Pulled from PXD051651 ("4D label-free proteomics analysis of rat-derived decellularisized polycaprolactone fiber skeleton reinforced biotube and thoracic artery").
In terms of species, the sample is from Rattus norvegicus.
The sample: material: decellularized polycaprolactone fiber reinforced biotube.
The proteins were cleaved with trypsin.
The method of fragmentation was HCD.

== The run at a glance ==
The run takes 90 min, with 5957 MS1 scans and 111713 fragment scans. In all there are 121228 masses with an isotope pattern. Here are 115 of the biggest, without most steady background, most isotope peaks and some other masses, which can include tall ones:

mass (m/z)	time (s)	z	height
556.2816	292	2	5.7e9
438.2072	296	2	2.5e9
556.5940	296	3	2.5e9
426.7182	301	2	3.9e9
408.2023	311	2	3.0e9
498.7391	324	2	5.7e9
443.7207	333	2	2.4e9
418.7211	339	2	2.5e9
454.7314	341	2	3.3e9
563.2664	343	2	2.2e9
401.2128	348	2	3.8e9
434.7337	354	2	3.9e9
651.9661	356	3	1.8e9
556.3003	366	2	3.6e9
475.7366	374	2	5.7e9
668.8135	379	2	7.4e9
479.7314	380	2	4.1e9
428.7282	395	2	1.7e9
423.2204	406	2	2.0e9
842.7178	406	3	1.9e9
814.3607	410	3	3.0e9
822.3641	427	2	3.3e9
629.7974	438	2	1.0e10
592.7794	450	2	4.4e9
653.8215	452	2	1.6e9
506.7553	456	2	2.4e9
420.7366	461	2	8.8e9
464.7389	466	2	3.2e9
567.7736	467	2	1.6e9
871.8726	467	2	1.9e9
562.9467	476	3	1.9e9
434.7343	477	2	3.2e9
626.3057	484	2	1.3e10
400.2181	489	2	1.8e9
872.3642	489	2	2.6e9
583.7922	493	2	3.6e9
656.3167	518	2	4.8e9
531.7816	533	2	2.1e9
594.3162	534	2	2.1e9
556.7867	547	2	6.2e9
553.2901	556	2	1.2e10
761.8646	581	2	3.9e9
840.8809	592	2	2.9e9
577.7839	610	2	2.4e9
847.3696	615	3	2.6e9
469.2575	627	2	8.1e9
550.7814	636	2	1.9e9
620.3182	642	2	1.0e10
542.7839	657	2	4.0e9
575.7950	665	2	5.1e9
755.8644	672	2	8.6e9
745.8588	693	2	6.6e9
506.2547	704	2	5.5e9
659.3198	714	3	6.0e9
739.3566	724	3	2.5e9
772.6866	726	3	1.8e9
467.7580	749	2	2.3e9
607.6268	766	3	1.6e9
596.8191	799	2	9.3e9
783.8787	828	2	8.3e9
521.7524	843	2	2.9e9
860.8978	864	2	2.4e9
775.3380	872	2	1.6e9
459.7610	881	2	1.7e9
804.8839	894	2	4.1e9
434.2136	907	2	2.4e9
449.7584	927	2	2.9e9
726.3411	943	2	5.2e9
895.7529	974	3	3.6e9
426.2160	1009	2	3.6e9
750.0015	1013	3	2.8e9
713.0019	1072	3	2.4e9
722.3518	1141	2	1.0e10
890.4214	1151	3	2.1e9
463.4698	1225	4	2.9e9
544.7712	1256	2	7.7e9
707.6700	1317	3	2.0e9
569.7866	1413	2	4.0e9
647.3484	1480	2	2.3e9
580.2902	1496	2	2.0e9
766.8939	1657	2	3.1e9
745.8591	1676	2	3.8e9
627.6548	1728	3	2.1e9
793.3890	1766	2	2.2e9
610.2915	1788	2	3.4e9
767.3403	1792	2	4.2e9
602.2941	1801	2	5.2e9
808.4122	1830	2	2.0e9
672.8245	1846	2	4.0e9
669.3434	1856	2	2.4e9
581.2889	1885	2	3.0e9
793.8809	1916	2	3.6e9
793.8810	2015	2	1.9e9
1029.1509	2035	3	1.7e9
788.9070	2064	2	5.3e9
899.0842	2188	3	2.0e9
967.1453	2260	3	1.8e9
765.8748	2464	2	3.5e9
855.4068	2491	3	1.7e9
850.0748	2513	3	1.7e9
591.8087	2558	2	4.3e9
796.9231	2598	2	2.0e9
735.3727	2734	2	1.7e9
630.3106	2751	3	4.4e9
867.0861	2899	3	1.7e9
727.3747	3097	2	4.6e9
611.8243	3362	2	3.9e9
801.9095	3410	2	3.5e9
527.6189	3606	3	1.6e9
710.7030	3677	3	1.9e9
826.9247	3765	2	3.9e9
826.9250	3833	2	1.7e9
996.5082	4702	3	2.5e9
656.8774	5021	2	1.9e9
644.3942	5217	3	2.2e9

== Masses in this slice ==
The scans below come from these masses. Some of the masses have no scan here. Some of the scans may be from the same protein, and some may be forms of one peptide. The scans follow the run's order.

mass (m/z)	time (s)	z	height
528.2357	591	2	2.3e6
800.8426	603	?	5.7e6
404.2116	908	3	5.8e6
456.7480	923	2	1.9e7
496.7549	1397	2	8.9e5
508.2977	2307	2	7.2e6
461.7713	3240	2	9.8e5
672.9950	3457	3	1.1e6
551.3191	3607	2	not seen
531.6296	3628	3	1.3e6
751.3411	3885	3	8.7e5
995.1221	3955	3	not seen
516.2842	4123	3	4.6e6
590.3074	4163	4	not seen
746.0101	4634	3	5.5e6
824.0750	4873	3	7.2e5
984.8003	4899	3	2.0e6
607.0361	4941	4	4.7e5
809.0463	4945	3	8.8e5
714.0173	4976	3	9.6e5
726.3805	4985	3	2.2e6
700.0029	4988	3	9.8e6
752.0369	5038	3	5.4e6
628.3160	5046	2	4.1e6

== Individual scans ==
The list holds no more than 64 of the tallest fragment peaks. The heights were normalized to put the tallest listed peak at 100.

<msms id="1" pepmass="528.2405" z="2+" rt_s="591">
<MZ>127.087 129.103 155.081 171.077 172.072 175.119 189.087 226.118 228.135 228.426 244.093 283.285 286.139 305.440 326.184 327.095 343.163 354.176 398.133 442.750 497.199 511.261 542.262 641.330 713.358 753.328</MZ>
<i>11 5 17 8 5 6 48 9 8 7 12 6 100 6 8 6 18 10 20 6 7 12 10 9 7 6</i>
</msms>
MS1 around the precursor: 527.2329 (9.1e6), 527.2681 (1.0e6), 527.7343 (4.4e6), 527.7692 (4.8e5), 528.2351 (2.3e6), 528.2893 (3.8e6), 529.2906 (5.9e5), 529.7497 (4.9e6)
Match: unassigned

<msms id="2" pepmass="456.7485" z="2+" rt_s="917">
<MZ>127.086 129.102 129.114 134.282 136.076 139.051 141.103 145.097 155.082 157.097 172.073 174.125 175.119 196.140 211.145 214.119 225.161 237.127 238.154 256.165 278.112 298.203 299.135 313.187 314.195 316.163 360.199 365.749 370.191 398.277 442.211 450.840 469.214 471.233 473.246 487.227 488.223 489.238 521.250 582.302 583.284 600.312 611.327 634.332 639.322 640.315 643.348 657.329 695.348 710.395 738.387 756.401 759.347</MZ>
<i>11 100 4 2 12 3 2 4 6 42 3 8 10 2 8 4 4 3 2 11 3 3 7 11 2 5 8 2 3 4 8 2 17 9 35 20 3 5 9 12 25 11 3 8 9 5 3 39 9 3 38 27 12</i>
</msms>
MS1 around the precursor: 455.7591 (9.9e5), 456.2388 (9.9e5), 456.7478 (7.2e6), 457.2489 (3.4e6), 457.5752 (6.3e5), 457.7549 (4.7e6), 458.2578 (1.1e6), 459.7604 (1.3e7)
Match: unknown

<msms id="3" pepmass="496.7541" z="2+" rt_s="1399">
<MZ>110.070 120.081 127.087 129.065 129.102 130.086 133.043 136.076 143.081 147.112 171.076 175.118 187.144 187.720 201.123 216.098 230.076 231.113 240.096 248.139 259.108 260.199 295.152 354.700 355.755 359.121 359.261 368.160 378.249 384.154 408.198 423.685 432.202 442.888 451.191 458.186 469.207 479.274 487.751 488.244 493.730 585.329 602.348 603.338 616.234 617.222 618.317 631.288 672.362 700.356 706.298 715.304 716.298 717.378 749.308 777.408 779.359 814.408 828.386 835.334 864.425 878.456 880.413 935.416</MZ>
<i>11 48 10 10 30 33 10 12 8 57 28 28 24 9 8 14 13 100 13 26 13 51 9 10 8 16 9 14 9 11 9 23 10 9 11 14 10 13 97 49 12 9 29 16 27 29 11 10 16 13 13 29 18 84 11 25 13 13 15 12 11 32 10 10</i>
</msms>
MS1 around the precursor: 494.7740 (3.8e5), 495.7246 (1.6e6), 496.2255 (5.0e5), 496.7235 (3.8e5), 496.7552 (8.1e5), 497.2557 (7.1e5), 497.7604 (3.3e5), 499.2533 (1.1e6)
Match: no confident match

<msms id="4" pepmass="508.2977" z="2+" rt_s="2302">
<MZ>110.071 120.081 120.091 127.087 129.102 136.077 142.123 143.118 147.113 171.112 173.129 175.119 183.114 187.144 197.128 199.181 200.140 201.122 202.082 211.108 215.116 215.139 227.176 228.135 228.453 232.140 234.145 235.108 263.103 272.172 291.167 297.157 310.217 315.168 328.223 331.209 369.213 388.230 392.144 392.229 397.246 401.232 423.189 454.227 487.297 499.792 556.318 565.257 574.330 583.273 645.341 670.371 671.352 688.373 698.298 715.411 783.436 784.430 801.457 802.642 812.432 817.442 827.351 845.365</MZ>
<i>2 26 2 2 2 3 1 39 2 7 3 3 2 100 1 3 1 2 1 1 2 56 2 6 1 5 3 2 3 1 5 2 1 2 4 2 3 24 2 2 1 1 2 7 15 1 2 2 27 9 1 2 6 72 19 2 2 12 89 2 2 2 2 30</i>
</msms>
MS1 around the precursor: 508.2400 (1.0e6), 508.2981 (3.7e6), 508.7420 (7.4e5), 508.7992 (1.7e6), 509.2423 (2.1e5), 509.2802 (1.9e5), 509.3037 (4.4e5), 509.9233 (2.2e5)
Match: TLLNSVGVGR, secure, 99%
Protein: Metal cation symporter ZIP14 (Slc39a14, A0A8I6ABU1)
Ion assignments:
y1	175.119
y2	232.140
y3	331.209
y4	388.230
y5	487.297
y6	574.330
y7	688.373
y8	801.457
y8(2+)	401.232
b2	215.139
b3	328.223
y2-17	215.116
y6-18	556.318
y7-17	671.352
y8-17	784.430
y8-18(2+)	392.229
b2-18	197.128
a2	187.144
int LL-28	199.181
int LN-28	200.140
int NS	202.082
int LL	227.176
int LN	228.135
int LNS-18	297.157
int LNS	315.168

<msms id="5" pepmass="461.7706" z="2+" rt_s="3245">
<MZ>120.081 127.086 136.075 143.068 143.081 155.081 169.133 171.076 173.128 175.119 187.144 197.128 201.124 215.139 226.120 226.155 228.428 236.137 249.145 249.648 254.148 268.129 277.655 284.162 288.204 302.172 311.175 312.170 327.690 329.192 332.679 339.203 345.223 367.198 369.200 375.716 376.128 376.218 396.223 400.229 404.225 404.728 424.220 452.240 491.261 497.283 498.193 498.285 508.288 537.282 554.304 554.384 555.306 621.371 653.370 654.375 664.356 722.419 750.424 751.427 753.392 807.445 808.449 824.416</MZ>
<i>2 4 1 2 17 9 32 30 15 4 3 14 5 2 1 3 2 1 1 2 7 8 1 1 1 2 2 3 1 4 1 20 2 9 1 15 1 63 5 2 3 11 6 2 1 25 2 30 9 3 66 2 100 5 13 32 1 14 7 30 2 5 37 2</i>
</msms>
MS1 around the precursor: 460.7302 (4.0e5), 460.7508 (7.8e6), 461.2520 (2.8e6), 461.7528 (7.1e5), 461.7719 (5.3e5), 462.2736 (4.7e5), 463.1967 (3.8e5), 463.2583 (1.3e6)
Match: SLTLYGLR, probable, 90%
Protein: Tenascin XB (Tnxb, A0A8I6AJ44)
Ion assignments:
y1	175.119
y2	288.204
y3	345.223
y4	508.288
y5	621.371
y6	722.419
b2	201.124
b3	302.172
y4-17	491.261
b3-18	284.162
a2	173.128
Y immonium	136.075

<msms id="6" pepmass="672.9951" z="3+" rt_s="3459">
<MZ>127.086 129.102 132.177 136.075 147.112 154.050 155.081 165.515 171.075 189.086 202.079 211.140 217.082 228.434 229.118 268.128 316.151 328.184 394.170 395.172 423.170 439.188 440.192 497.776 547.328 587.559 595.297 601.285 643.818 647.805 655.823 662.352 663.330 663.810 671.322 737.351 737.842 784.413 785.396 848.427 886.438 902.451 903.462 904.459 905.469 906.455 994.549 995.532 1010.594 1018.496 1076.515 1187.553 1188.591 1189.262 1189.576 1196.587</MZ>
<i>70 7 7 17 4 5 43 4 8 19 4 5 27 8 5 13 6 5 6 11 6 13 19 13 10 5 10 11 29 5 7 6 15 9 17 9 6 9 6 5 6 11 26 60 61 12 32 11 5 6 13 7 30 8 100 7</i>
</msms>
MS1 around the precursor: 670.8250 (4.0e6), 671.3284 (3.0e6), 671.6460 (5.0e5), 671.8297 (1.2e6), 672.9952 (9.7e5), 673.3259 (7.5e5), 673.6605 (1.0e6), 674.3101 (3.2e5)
Match: SEVDLYNSDPLIC[+57.0215]HAGVK, secure, 99%
Protein: Monoglyceride lipase (Mgll, Q8R431)
Ion assignments:
y1	147.112
y6	671.322
y7	784.413
y9	994.549
y9(2+)	497.776
y11	1196.587
y12(2+)	655.823
y13(2+)	737.351
b2	217.082
b3	316.151
y1-18	129.102
y14-17(2+)	785.396
a2	189.086
Y immonium	136.075

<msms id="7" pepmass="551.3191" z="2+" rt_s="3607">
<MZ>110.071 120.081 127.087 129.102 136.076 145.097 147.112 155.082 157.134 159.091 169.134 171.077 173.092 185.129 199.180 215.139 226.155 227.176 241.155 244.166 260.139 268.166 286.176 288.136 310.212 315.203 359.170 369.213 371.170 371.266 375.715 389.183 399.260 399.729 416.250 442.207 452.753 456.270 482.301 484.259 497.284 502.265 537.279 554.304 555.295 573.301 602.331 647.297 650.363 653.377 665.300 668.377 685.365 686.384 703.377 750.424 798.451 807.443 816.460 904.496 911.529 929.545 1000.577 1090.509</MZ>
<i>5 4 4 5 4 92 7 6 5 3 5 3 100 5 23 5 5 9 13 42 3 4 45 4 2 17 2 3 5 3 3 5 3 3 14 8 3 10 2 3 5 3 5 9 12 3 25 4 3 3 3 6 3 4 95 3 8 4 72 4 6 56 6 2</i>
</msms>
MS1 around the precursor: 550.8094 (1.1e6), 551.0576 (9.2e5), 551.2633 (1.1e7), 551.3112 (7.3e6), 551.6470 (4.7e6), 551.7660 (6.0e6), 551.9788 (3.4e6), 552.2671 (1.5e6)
Match: TALLTWTAPK, secure, 99%
Protein: Tenascin XB (Tnxb, A0A8I6AJ44)
Ion assignments:
y1	147.112
y2	244.166
y3	315.203
y4	416.250
y5	602.331
y6	703.377
y7	816.460
y8	929.545
y9	1000.577
b2	173.092
b3	286.176
b4	399.260
b6	686.384
y1-18	129.102
y2-18	226.155
y6-18	685.365
y7-18	798.451
y7-18(2+)	399.729
y8-18	911.529
y8-18(2+)	456.270
b2-18	155.082
b3-18	268.166
b5-18	482.301
b6-18	668.377
a2	145.097
a4	371.266
int AL-28	157.134
int AL	185.129
int LL-28	199.180
int LT	215.139
int LL	227.176
int TW-28	260.139
int TW	288.136
int WTA	359.170
int TWT-18	371.170
int TWT	389.183
int LTWT	502.265
W immonium	159.091

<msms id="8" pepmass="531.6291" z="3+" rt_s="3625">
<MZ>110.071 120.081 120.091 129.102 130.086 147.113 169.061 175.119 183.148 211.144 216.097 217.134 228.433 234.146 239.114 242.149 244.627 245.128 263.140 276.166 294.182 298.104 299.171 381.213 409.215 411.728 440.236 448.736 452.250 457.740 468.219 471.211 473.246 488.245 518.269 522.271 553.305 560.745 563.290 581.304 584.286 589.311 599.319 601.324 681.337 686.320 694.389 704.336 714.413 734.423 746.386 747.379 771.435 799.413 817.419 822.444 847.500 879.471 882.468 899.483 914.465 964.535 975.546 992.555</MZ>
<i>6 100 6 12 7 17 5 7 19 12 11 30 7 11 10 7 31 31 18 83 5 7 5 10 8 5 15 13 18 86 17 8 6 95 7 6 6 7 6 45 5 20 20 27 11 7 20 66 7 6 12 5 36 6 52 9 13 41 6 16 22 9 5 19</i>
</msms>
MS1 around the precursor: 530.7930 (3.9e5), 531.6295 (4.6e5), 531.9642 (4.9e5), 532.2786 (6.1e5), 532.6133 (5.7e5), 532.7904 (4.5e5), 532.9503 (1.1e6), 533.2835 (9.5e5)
Match: THTQILQGLIPDTR, secure, 99%
Protein: Tenascin XB (Tnxb, A0A8I6AJ44)
Ion assignments:
y1	175.119
y2	276.166
y4	488.245
y4(2+)	244.627
y5	601.324
y6	714.413
y7	771.435
y8	899.483
b2	239.114
b4	468.219
b5	581.304
b6	694.389
b7	822.444
b7(2+)	411.728
b8	879.471
b8(2+)	440.236
b9	992.555
y8-17	882.468
b5-18	563.290
a5	553.305
int IP-28	183.148
int IP	211.144
int QI	242.149
int LQG	299.171
H immonium	110.071

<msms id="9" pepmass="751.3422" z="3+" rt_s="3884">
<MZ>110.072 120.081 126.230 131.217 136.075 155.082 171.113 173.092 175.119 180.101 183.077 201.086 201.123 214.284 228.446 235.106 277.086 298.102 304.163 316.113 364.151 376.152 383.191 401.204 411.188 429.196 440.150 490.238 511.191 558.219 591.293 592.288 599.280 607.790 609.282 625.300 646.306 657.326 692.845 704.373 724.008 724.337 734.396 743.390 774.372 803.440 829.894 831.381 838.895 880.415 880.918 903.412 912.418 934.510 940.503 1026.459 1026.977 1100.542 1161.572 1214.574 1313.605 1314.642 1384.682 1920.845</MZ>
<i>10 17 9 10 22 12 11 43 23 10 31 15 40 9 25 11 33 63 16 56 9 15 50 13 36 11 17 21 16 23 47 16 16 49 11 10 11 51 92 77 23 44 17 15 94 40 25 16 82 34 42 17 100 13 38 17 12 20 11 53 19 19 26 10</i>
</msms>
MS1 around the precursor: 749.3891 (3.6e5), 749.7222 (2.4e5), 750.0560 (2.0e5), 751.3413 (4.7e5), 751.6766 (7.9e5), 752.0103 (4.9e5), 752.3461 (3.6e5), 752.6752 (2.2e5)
Match: EADIM[+15.9949]EYAVNC[+57.0215]HVITWER, secure, 99%
Protein: Phosphatidylserine synthase 1 (Ptdss1, Q5PQL5)
Ion assignments:
y1	175.119
y2	304.163
y3	490.238
y4	591.293
y5	704.373
y6	803.440
y7	940.503
y8	1100.542
y9	1214.574
y9(2+)	607.790
y10(2+)	657.326
y11	1384.682
y11(2+)	692.845
y12(2+)	774.372
y13(2+)	838.895
y14(2+)	912.418
y15(3+)	646.306
y16(2+)	1026.459
b2	201.086
b3	316.113
b4	429.196
b14(2+)	831.381
y9-17(2+)	599.280
y13-18(2+)	829.894
y14-64(2+)	880.415
y14-18(2+)	903.412
b2-18	183.077
b3-18	298.102
b4-18	411.188
b5-18	558.219
a2	173.092
a4	401.204
int AV	171.113
int YA	235.106
int M[+15.9949]E	277.086
int EYA	364.151
int DIM[+15.9949]	376.152
int M[+15.9949]EY	440.150
H immonium	110.072
Y immonium	136.075
y14-64(2+) M+1	880.918

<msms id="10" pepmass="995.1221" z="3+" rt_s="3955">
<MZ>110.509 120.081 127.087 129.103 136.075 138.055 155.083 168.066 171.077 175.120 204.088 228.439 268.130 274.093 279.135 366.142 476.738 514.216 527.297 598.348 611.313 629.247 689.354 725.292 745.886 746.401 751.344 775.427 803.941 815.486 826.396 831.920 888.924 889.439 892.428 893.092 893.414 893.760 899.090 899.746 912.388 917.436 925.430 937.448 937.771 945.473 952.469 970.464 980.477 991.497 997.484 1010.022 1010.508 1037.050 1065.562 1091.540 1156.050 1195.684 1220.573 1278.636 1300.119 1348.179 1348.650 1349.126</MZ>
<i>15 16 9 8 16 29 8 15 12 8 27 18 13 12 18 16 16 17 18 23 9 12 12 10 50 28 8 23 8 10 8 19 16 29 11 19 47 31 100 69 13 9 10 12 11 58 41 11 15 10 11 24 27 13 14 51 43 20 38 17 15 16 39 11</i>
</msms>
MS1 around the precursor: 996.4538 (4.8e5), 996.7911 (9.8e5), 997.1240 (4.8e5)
Match: [+42.0106]-MDPGTEEYELNGDLRPGSPGSPDASPPR, probable, 90%
Protein: Ninjurin-1 (Ninj1, P70617)
Ion assignments:
y1	175.120
y5	527.297
y8	826.396
y10	980.477
y14(2+)	689.354
y15(2+)	745.886
y17(2+)	831.920
y18(2+)	888.924
y19(2+)	945.473
y21(2+)	1091.540
y22(2+)	1156.050
y23(2+)	1220.573
y26(3+)	899.090
int PGTEE	514.216
Y immonium	136.075

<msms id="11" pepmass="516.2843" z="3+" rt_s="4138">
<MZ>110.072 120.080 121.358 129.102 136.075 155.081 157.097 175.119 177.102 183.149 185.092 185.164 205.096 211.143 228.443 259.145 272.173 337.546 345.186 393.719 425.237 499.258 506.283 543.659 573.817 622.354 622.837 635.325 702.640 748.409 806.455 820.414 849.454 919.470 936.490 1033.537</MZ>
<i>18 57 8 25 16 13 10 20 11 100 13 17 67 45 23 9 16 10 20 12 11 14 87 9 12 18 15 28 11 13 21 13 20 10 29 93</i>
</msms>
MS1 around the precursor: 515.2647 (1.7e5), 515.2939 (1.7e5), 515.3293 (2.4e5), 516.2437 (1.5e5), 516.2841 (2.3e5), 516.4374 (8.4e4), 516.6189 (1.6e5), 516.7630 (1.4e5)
Match: FGVPLPSTLEPHPR, secure, 99%
Protein: Tenascin XB (Tnxb, A0A8I6AJ44)
Ion assignments:
y1	175.119
y2	272.173
y4	506.283
y5	635.325
y6	748.409
y7	849.454
y7(2+)	425.237
y8	936.490
y9	1033.537
y10(2+)	573.817
b2	205.096
y8-17	919.470
a2	177.102
int GV-28	129.102
int GV	157.097
int PL-28	183.149
int PS	185.092
int PL	211.143
H immonium	110.072
F immonium	120.080

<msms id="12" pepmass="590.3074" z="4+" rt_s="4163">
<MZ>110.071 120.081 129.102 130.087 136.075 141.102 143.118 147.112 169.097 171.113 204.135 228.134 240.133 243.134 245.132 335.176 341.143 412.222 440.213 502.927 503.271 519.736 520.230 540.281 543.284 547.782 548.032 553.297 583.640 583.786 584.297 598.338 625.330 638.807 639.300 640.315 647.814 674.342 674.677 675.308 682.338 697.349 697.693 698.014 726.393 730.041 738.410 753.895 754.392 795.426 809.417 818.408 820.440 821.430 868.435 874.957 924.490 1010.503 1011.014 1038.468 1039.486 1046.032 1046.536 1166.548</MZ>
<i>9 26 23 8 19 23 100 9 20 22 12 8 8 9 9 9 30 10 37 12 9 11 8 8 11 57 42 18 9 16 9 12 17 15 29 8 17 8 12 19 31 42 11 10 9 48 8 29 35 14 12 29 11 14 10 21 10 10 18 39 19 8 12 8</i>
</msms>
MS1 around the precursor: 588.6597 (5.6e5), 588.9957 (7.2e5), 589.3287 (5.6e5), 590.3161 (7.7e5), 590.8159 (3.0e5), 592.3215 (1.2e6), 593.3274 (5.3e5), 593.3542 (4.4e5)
Match: GLPAGDVLELVQKPHEGPGEMGK, secure, 99%
Protein: Polypeptide N-acetylgalactosaminyltransferase 1 (Galnt1, Q10473)
Ion assignments:
y1	147.112
y2	204.135
y3	335.176
y7	675.308
y10	1038.468
y10(2+)	519.736
y11	1166.548
y11(2+)	583.786
y12(2+)	647.814
y13(2+)	697.349
y14(2+)	753.895
y14(3+)	502.927
y15(2+)	818.408
y16(2+)	874.957
y16(3+)	583.640
y17(2+)	924.490
y19(2+)	1010.503
y20(2+)	1046.032
y20(3+)	697.693
y21(3+)	730.041
y21(4+)	547.782
b2	171.113
y1-18	129.102
y1-17	130.087
y12-18(2+)	638.807
y12-17(2+)	639.300
y15-18(2+)	809.417
a2	143.118
int PA-28	141.102
int PA	169.097
int VQ	228.134
int LE	243.134
int PAGD	341.143
int PAGDV	440.213
int PAGDVL	553.297
H immonium	110.071
y21(4+) M+1	548.032
y14(2+) M+1	754.392
y19(2+) M+1	1011.014
y20(2+) M+1	1046.536

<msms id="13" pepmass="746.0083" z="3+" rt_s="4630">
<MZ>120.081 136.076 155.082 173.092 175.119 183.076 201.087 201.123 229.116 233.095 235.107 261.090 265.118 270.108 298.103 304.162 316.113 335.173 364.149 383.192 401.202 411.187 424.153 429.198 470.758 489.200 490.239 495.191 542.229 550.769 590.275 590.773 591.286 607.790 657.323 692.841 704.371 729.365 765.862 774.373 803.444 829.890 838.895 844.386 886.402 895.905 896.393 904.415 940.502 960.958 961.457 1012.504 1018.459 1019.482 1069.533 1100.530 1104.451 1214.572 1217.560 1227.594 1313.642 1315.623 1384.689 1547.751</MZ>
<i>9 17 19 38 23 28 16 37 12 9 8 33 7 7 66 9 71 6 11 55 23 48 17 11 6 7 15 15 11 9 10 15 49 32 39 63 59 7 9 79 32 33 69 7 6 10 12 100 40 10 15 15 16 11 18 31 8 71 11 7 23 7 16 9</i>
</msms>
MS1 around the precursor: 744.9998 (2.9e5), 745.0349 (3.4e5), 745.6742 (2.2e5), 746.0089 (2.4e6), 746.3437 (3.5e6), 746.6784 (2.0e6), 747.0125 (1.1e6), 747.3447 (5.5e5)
Compared with scan 9, the neutral mass is about 16.00 Da lighter. Recurring here: scan 9's y8, y9, y9(2+), y10(2+), y11, y11(2+), y12(2+) and y13(2+). Moved by the same mass, divided by the ion's charge: scan 9's y14(2+) to 904.415.
Match: EADIMEYAVNC[+57.0215]HVITWER, secure, 99%
Protein: Phosphatidylserine synthase 1 (Ptdss1, Q5PQL5)
Ion assignments:
y1	175.119
y2	304.162
y3	490.239
y4	591.286
y5	704.371
y6	803.444
y7	940.502
y7(2+)	470.758
y8	1100.530
y8(2+)	550.769
y9	1214.572
y9(2+)	607.790
y10	1313.642
y10(2+)	657.323
y11	1384.689
y11(2+)	692.841
y12	1547.751
y12(2+)	774.373
y13(2+)	838.895
y14(2+)	904.415
y15(2+)	960.958
b2	201.087
b3	316.113
b4	429.198
y12-17(2+)	765.862
y13-18(2+)	829.890
y14-17(2+)	895.905
b2-18	183.076
b3-18	298.103
b4-18	411.187
b5-18	542.229
a2	173.092
a4	401.202
int DI-28	201.123
int DI	229.116
int ME-28	233.095
int YA	235.107
int ME	261.090
int EYA	364.149
int MEY	424.153
int DIME	489.200
int MEYA	495.191
Y immonium	136.076
y15(2+) M+1	961.457

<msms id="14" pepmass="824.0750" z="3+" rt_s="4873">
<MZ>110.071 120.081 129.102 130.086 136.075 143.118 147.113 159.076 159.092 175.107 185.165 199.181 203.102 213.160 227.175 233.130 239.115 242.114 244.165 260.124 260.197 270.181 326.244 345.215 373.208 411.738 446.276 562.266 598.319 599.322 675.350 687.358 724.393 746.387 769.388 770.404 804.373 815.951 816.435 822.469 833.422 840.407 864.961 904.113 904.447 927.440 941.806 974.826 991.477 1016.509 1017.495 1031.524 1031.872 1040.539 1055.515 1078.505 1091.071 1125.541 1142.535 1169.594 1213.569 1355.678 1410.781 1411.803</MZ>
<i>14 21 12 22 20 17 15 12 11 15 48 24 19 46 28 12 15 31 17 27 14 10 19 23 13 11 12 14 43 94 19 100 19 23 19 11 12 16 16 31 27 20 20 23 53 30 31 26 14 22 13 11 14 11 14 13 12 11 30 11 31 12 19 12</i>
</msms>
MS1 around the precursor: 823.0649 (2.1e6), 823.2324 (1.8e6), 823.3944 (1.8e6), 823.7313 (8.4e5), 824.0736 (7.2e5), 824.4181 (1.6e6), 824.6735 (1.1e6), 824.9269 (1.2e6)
Match: VIVGSMSVQDLQASQSAC[+57.0215]YWLK, probable, 90%
Protein: Metal cation symporter ZIP14 (Slc39a14, A0A8I6ABU1)
Ion assignments:
y1	147.113
y2	260.197
y3	446.276
y6	840.407
y7	927.440
y9	1142.535
y10	1213.569
b2	213.160
b10	1016.509
y1-18	129.102
y1-17	130.086
a2	185.165
int IVG	270.181
Y immonium	136.075
W immonium	159.092

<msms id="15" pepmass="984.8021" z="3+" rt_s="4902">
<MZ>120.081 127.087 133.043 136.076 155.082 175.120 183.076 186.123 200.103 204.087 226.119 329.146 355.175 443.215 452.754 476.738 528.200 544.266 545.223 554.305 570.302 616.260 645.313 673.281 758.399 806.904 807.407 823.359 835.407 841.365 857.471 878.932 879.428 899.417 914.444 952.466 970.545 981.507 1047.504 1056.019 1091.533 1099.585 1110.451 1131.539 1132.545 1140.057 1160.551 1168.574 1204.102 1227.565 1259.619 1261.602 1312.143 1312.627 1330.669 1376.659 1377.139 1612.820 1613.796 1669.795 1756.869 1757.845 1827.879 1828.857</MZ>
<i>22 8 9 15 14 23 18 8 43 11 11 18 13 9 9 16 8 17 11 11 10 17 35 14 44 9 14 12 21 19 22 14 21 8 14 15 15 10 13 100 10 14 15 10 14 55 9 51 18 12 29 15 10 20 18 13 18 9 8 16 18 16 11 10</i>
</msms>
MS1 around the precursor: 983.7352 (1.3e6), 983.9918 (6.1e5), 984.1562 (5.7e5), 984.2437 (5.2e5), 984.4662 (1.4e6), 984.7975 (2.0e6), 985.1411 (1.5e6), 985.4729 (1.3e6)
Match: AQETDAGPAPWASGPNAAC[+57.0215]ELVLTTMHR with an M+1 precursor, secure, 99%
Protein: Rab11 family-interacting protein 5 (Rab11fip5, A0A0G2K1W1)
Ion assignments:
y1	175.120
y3	443.215
y4	544.266
y5	645.313
y6	758.399
y7	857.471
y8	970.545
y9	1099.585
y10	1259.619
y11	1330.669
y14	1612.820
y14(2+)	806.904
y15	1669.795
y15(2+)	835.407
y16	1756.869
y16(2+)	878.932
y17	1827.879
y17(2+)	914.444
y19(2+)	1056.019
y20(2+)	1091.533
y21(2+)	1140.057
y22(2+)	1168.574
y23(2+)	1204.102
y24(2+)	1261.602
y25(2+)	1312.143
y26(2+)	1376.659
b2	200.103
b3	329.146
b5	545.223
b6	616.260
b7	673.281
b9	841.365
y11-18	1312.627
y19-17(2+)	1047.504
y21-17(2+)	1131.539
b2-17	183.076
b5-17	528.200
b9-18	823.359
int GP-28	127.087
int GP	155.082
int AGP	226.119
int APW	355.175
C(cam) immonium	133.043
y14(2+) M+1	807.407
y16(2+) M+1	879.428

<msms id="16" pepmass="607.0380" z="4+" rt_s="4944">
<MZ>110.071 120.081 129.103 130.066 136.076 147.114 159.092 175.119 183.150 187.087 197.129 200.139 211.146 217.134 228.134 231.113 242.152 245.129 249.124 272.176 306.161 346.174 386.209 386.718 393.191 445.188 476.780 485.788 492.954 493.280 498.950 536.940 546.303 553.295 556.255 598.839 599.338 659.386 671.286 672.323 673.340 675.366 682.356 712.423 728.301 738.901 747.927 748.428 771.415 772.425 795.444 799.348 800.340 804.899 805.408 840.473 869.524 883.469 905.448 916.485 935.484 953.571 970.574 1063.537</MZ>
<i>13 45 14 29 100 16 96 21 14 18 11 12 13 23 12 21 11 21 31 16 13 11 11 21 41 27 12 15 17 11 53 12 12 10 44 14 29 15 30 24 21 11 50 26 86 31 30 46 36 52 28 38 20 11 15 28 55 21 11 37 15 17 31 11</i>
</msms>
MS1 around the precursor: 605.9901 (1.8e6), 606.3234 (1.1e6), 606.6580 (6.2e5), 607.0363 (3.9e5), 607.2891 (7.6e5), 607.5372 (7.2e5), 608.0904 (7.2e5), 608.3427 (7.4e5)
Match: EFWLGNEALHSLTQAGDYSMR, probable, 90%
Protein: Tenascin XB (Tnxb, A0A8I6AJ44)
Ion assignments:
y1	175.119
y2	306.161
y3	393.191
y4	556.255
y5	671.286
y6	728.301
y7	799.348
b3-18	445.188
b14-18(2+)	804.899
a2	249.124
H immonium	110.071
F immonium	120.081
Y immonium	136.076
W immonium	159.092
b14-18(2+) M+1	805.408

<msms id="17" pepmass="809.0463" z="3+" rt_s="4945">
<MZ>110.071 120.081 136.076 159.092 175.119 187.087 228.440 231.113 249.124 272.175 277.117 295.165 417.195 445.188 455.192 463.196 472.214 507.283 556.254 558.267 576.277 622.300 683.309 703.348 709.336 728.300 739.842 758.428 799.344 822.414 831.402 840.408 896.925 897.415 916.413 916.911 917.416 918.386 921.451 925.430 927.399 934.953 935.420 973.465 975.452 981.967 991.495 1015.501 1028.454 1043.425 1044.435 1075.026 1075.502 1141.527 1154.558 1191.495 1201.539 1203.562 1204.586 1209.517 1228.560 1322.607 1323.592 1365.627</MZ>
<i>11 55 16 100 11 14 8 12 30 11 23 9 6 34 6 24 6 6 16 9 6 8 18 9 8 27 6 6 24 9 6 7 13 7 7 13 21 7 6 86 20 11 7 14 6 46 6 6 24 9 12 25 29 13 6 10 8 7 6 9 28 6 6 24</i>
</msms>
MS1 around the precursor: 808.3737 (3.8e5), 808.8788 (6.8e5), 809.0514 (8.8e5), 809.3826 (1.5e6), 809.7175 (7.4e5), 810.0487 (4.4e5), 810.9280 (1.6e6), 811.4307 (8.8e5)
The same neutral mass as scan 16, in a different charge state and at about the same time. Shared peaks include scan 16's y1, y4, y6 and y7.
Match: EFWLGNEALHSLTQAGDYSMR, secure, 99%
Protein: Tenascin XB (Tnxb, A0A8I6AJ44)
Ion assignments:
y1	175.119
y4	556.254
y6	728.300
y7	799.344
y8	927.399
y9	1028.454
y10	1141.527
y11	1228.560
y12	1365.627
y12(2+)	683.309
y13(2+)	739.842
y16(2+)	896.925
y17(2+)	925.430
y18(2+)	981.967
y19(2+)	1075.026
b2	277.117
b3	463.196
b4	576.277
y8-18(2+)	455.192
y17-18(2+)	916.413
y17-17(2+)	916.911
y18-17(2+)	973.465
b3-18	445.188
b4-18	558.267
b15-18(2+)	840.408
a2	249.124
H immonium	110.071
F immonium	120.081
Y immonium	136.076
W immonium	159.092
y17-17(2+) M+1	917.416

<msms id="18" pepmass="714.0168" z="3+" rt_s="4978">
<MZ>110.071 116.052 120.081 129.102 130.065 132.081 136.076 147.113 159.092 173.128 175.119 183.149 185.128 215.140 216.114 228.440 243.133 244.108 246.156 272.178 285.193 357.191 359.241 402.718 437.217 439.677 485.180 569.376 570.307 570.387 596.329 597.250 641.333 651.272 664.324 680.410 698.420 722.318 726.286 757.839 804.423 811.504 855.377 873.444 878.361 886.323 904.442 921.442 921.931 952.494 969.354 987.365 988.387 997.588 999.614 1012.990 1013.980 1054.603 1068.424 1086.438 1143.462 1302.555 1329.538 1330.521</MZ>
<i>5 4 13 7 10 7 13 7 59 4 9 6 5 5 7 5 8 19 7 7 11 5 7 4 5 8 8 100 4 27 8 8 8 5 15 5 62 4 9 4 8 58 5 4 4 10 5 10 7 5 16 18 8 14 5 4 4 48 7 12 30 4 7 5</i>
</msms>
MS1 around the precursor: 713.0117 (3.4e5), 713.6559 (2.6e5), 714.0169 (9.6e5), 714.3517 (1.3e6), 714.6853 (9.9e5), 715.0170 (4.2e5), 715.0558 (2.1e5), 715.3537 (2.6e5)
Match: LDAHC[+57.0215]EC[+57.0215]TVGWLEPLLAR, secure, 99%
Protein: Polypeptide N-acetylgalactosaminyltransferase 1 (Galnt1, Q10473)
Ion assignments:
y1	175.119
y2	246.156
y3	359.241
y5	569.376
y5(2+)	285.193
y6	698.420
y7	811.504
y8	997.588
y9	1054.603
y17(2+)	1013.980
b4	437.217
b5	597.250
b6	726.286
b7	886.323
b8	987.365
b9	1086.438
b10	1143.462
b11	1329.538
y6-18	680.410
b8-18	969.354
b8-18(2+)	485.180
b9-18	1068.424
int LA	185.128
int LE-28	215.140
int GW-28	216.114
int LE	243.133
int GW	244.108
int GWL	357.191
H immonium	110.071
W immonium	159.092

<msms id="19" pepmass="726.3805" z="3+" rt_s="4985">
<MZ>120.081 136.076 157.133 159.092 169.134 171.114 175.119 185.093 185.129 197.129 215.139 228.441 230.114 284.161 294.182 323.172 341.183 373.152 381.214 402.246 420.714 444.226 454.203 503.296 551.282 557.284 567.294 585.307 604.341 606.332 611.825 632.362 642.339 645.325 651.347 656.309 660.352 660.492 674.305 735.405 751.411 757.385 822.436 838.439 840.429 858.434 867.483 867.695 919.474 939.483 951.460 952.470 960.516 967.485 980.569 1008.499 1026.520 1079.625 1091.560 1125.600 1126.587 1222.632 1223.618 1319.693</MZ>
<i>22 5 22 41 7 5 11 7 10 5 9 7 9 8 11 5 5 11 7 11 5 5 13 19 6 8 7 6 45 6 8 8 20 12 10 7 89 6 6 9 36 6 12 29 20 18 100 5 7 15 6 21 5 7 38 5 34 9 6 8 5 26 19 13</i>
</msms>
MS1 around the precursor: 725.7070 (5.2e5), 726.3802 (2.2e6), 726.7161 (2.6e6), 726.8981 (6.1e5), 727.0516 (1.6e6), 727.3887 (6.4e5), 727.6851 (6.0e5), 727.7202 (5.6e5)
Match: AIWGESLTPPVSTSFTTGGLR, secure, 99%
Protein: Tenascin XB (Tnxb, A0A8I6AJ44)
Ion assignments:
y1	175.119
y4	402.246
y5	503.296
y6	604.341
y7	751.411
y8	838.439
y9	939.483
y10	1026.520
y11	1125.600
y12	1222.632
y12(2+)	611.825
y13	1319.693
y13(2+)	660.352
b2	185.129
b7	757.385
b8	858.434
y10-18	1008.499
y13-18(2+)	651.347
b8-18	840.429
a2	157.133
int PV-28	169.134
int GL	171.114
int PV	197.129
int LT	215.139
int PVS	284.161
int PPV	294.182
int WGE	373.152
int PPVS	381.214
F immonium	120.081
W immonium	159.092

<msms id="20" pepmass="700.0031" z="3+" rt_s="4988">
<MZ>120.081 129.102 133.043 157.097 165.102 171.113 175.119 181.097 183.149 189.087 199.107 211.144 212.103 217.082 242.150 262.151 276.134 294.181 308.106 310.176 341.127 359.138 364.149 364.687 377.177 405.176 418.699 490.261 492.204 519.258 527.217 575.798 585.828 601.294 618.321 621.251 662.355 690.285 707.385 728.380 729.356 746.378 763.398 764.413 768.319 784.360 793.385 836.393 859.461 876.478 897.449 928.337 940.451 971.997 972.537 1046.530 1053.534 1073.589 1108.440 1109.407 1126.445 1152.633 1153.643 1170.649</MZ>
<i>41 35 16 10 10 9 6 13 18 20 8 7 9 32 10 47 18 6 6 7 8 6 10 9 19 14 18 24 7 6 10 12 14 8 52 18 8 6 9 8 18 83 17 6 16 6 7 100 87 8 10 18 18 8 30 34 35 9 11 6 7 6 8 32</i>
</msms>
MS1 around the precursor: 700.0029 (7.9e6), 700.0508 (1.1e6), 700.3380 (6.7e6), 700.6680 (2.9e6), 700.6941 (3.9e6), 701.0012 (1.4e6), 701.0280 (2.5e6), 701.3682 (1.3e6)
Match: SEFQEFC[+57.0215]PTILQQLDSR, secure, 99%
Protein: Metal cation symporter ZIP14 (Slc39a14, A0A8I6ABU1)
Ion assignments:
y1	175.119
y2	262.151
y3	377.177
y4	490.261
y5	618.321
y6	746.378
y7	859.461
y8	972.537
y9	1073.589
y10	1170.649
y10(2+)	585.828
b2	217.082
b3	364.149
b4	492.204
b5	621.251
b6	768.319
b9	1126.445
y5-17	601.294
y6-17	729.356
y6-18(2+)	364.687
y10-18	1152.633
b9-18	1108.440
a2	189.087
int PT-28	171.113
int PT-18	181.097
int PT	199.107
int LQ	242.150
int FQ	276.134
int FC[+57.0215]	308.106
int C[+57.0215]PT-18	341.127
int C[+57.0215]PT	359.138
int EFQ	405.176
F immonium	120.081
C(cam) immonium	133.043
y10-18 M+1	1153.643
Probable co-eluting peptide: GVSSPDHIFLPIPNWEYK/3 at m/z 700.36, with b2 157.097, y2 310.176, b8 793.385, y6 836.393, b9 940.451, y8 1046.530, b10 1053.534

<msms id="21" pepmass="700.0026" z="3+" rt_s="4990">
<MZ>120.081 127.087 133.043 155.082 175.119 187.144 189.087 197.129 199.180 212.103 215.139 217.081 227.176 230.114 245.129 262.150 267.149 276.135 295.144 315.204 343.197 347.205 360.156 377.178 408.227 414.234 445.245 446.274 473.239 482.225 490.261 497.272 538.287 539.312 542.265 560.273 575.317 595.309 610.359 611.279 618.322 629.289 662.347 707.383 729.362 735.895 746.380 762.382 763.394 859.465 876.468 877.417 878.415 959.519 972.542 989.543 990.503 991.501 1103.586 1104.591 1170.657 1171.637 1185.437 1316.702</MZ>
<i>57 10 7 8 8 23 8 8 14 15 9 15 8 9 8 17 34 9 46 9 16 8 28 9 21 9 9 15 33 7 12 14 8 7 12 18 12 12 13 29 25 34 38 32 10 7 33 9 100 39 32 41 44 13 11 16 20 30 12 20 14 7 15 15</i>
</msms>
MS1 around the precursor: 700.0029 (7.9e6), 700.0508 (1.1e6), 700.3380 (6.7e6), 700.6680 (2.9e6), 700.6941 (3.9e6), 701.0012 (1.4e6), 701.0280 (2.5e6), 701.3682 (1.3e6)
Same precursor as scan 20 and at about the same time. The peaks in common include scan 20's y2, y3, y4, y5, y6, y7, y8 and y10.
Match: SEFQEFC[+57.0215]PTILQQLDSR, secure, 99%
Protein: Metal cation symporter ZIP14 (Slc39a14, A0A8I6ABU1)
Ion assignments:
y1	175.119
y2	262.150
y3	377.178
y4	490.261
y5	618.322
y6	746.380
y7	859.465
y8	972.542
y10	1170.657
b2	217.081
y3-17	360.156
y4-17	473.239
y6-17	729.362
a2	189.087
F immonium	120.081
C(cam) immonium	133.043
Probable co-eluting peptide: ASALATIGPPTELITSEVTAR/3 at m/z 700.05, with b3 230.114, b4 343.197, y3 347.205, b5 414.234, y4 446.274, y5 575.317, y6 662.347, y7 763.394, y12 1316.702

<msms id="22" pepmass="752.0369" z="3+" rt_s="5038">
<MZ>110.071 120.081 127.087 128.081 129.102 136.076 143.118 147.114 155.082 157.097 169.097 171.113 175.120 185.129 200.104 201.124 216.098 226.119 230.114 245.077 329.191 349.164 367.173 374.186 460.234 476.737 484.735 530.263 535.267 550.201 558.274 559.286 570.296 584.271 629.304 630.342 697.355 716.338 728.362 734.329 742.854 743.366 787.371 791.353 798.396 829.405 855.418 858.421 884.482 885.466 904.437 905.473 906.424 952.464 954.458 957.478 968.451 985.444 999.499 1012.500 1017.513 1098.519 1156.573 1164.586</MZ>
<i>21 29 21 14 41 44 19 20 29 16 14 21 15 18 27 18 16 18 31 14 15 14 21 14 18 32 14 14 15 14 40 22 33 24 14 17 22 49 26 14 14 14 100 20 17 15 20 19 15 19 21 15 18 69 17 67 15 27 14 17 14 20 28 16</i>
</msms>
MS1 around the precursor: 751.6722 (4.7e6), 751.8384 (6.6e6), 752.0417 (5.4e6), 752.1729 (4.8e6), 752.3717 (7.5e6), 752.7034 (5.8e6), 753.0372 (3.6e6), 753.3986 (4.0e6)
Match: no peptide assigned

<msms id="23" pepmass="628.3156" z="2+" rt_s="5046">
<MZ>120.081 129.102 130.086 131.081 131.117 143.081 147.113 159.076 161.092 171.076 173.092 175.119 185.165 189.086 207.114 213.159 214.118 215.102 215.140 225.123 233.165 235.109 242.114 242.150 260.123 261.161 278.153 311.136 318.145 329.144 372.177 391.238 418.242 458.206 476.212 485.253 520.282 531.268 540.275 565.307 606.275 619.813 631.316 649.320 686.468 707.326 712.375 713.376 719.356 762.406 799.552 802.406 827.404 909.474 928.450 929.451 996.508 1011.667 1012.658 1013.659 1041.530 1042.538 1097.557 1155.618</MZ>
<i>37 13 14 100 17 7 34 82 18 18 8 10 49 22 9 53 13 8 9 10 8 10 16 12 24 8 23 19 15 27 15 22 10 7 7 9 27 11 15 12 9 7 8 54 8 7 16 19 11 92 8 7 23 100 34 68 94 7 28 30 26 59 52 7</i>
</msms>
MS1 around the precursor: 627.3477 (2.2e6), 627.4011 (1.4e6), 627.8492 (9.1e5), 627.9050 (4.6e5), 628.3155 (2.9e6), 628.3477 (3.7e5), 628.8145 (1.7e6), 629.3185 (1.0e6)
Match: SATSFLEELMK, secure, 99%
Protein: Metal cation symporter ZIP14 (Slc39a14, A0A8I6ABU1)
Ion assignments:
y1	147.113
y2	278.153
y3	391.238
y4	520.282
y5	649.320
y6	762.406
y7	909.474
y8	996.508
y9	1097.557
b2	159.076
b3	260.123
y1-18	129.102
y1-17	130.086
y5-18	631.316
y9-18(2+)	540.275
b3-18	242.114
b4-18	329.144
b5-18	476.212
a2	131.081
int TS-28	161.092
int TS-18	171.076
int AT	173.092
int TS	189.086
int SF-28	207.114
int FL-28	233.165
int SF	235.109
int FL	261.161
int LEE	372.177
F immonium	120.081

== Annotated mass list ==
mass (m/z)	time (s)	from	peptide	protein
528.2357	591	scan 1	unknown	-
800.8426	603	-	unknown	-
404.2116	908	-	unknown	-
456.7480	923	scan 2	unknown	-
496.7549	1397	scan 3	unknown	-
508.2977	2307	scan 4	TLLNSVGVGR	Slc39a14
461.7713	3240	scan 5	SLTLYGLR	Tnxb
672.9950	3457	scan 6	SEVDLYNSDPLIC[+57.0215]HAGVK	Mgll
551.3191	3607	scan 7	TALLTWTAPK	Tnxb
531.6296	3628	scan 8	THTQILQGLIPDTR	Tnxb
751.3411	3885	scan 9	EADIM[+15.9949]EYAVNC[+57.0215]HVITWER	Ptdss1
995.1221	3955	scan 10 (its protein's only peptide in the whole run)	[+42.0106]-MDPGTEEYELNGDLRPGSPGSPDASPPR	Ninj1 (rests on one peptide)
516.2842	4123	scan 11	FGVPLPSTLEPHPR	Tnxb
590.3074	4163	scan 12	GLPAGDVLELVQKPHEGPGEMGK	Galnt1
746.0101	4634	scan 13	EADIMEYAVNC[+57.0215]HVITWER	Ptdss1
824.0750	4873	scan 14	VIVGSMSVQDLQASQSAC[+57.0215]YWLK	Slc39a14
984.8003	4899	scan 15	AQETDAGPAPWASGPNAAC[+57.0215]ELVLTTMHR with an M+1 precursor	Rab11fip5
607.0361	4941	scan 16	EFWLGNEALHSLTQAGDYSMR	Tnxb
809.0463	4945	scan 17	EFWLGNEALHSLTQAGDYSMR	Tnxb
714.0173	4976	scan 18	LDAHC[+57.0215]EC[+57.0215]TVGWLEPLLAR	Galnt1
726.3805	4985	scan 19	AIWGESLTPPVSTSFTTGGLR	Tnxb
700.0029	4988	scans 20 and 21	SEFQEFC[+57.0215]PTILQQLDSR	Slc39a14
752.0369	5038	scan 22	unknown	-
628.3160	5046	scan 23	SATSFLEELMK	Slc39a14

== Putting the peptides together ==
- Scans 4, 14, 20, 21 and 23: 4 peptides of Metal cation symporter ZIP14 (Slc39a14, A0A8I6ABU1). These scans cover residues 40-50, 65-74, 111-127 and 303-324 of its 490 residues.
- Scans 5, 7, 8, 11, 16, 17 and 19: 6 peptides of Tenascin XB (Tnxb, A0A8I6AJ44). These scans cover residues 3854-3867, 3895-3902, 3972-3985, 4113-4122, 4168-4188 and 4264-4284 of its 4433 residues.
- Scans 12 and 18: 2 peptides of Polypeptide N-acetylgalactosaminyltransferase 1 (Galnt1, Q10473). These scans cover residues 41-63 and 208-225 of its 559 residues.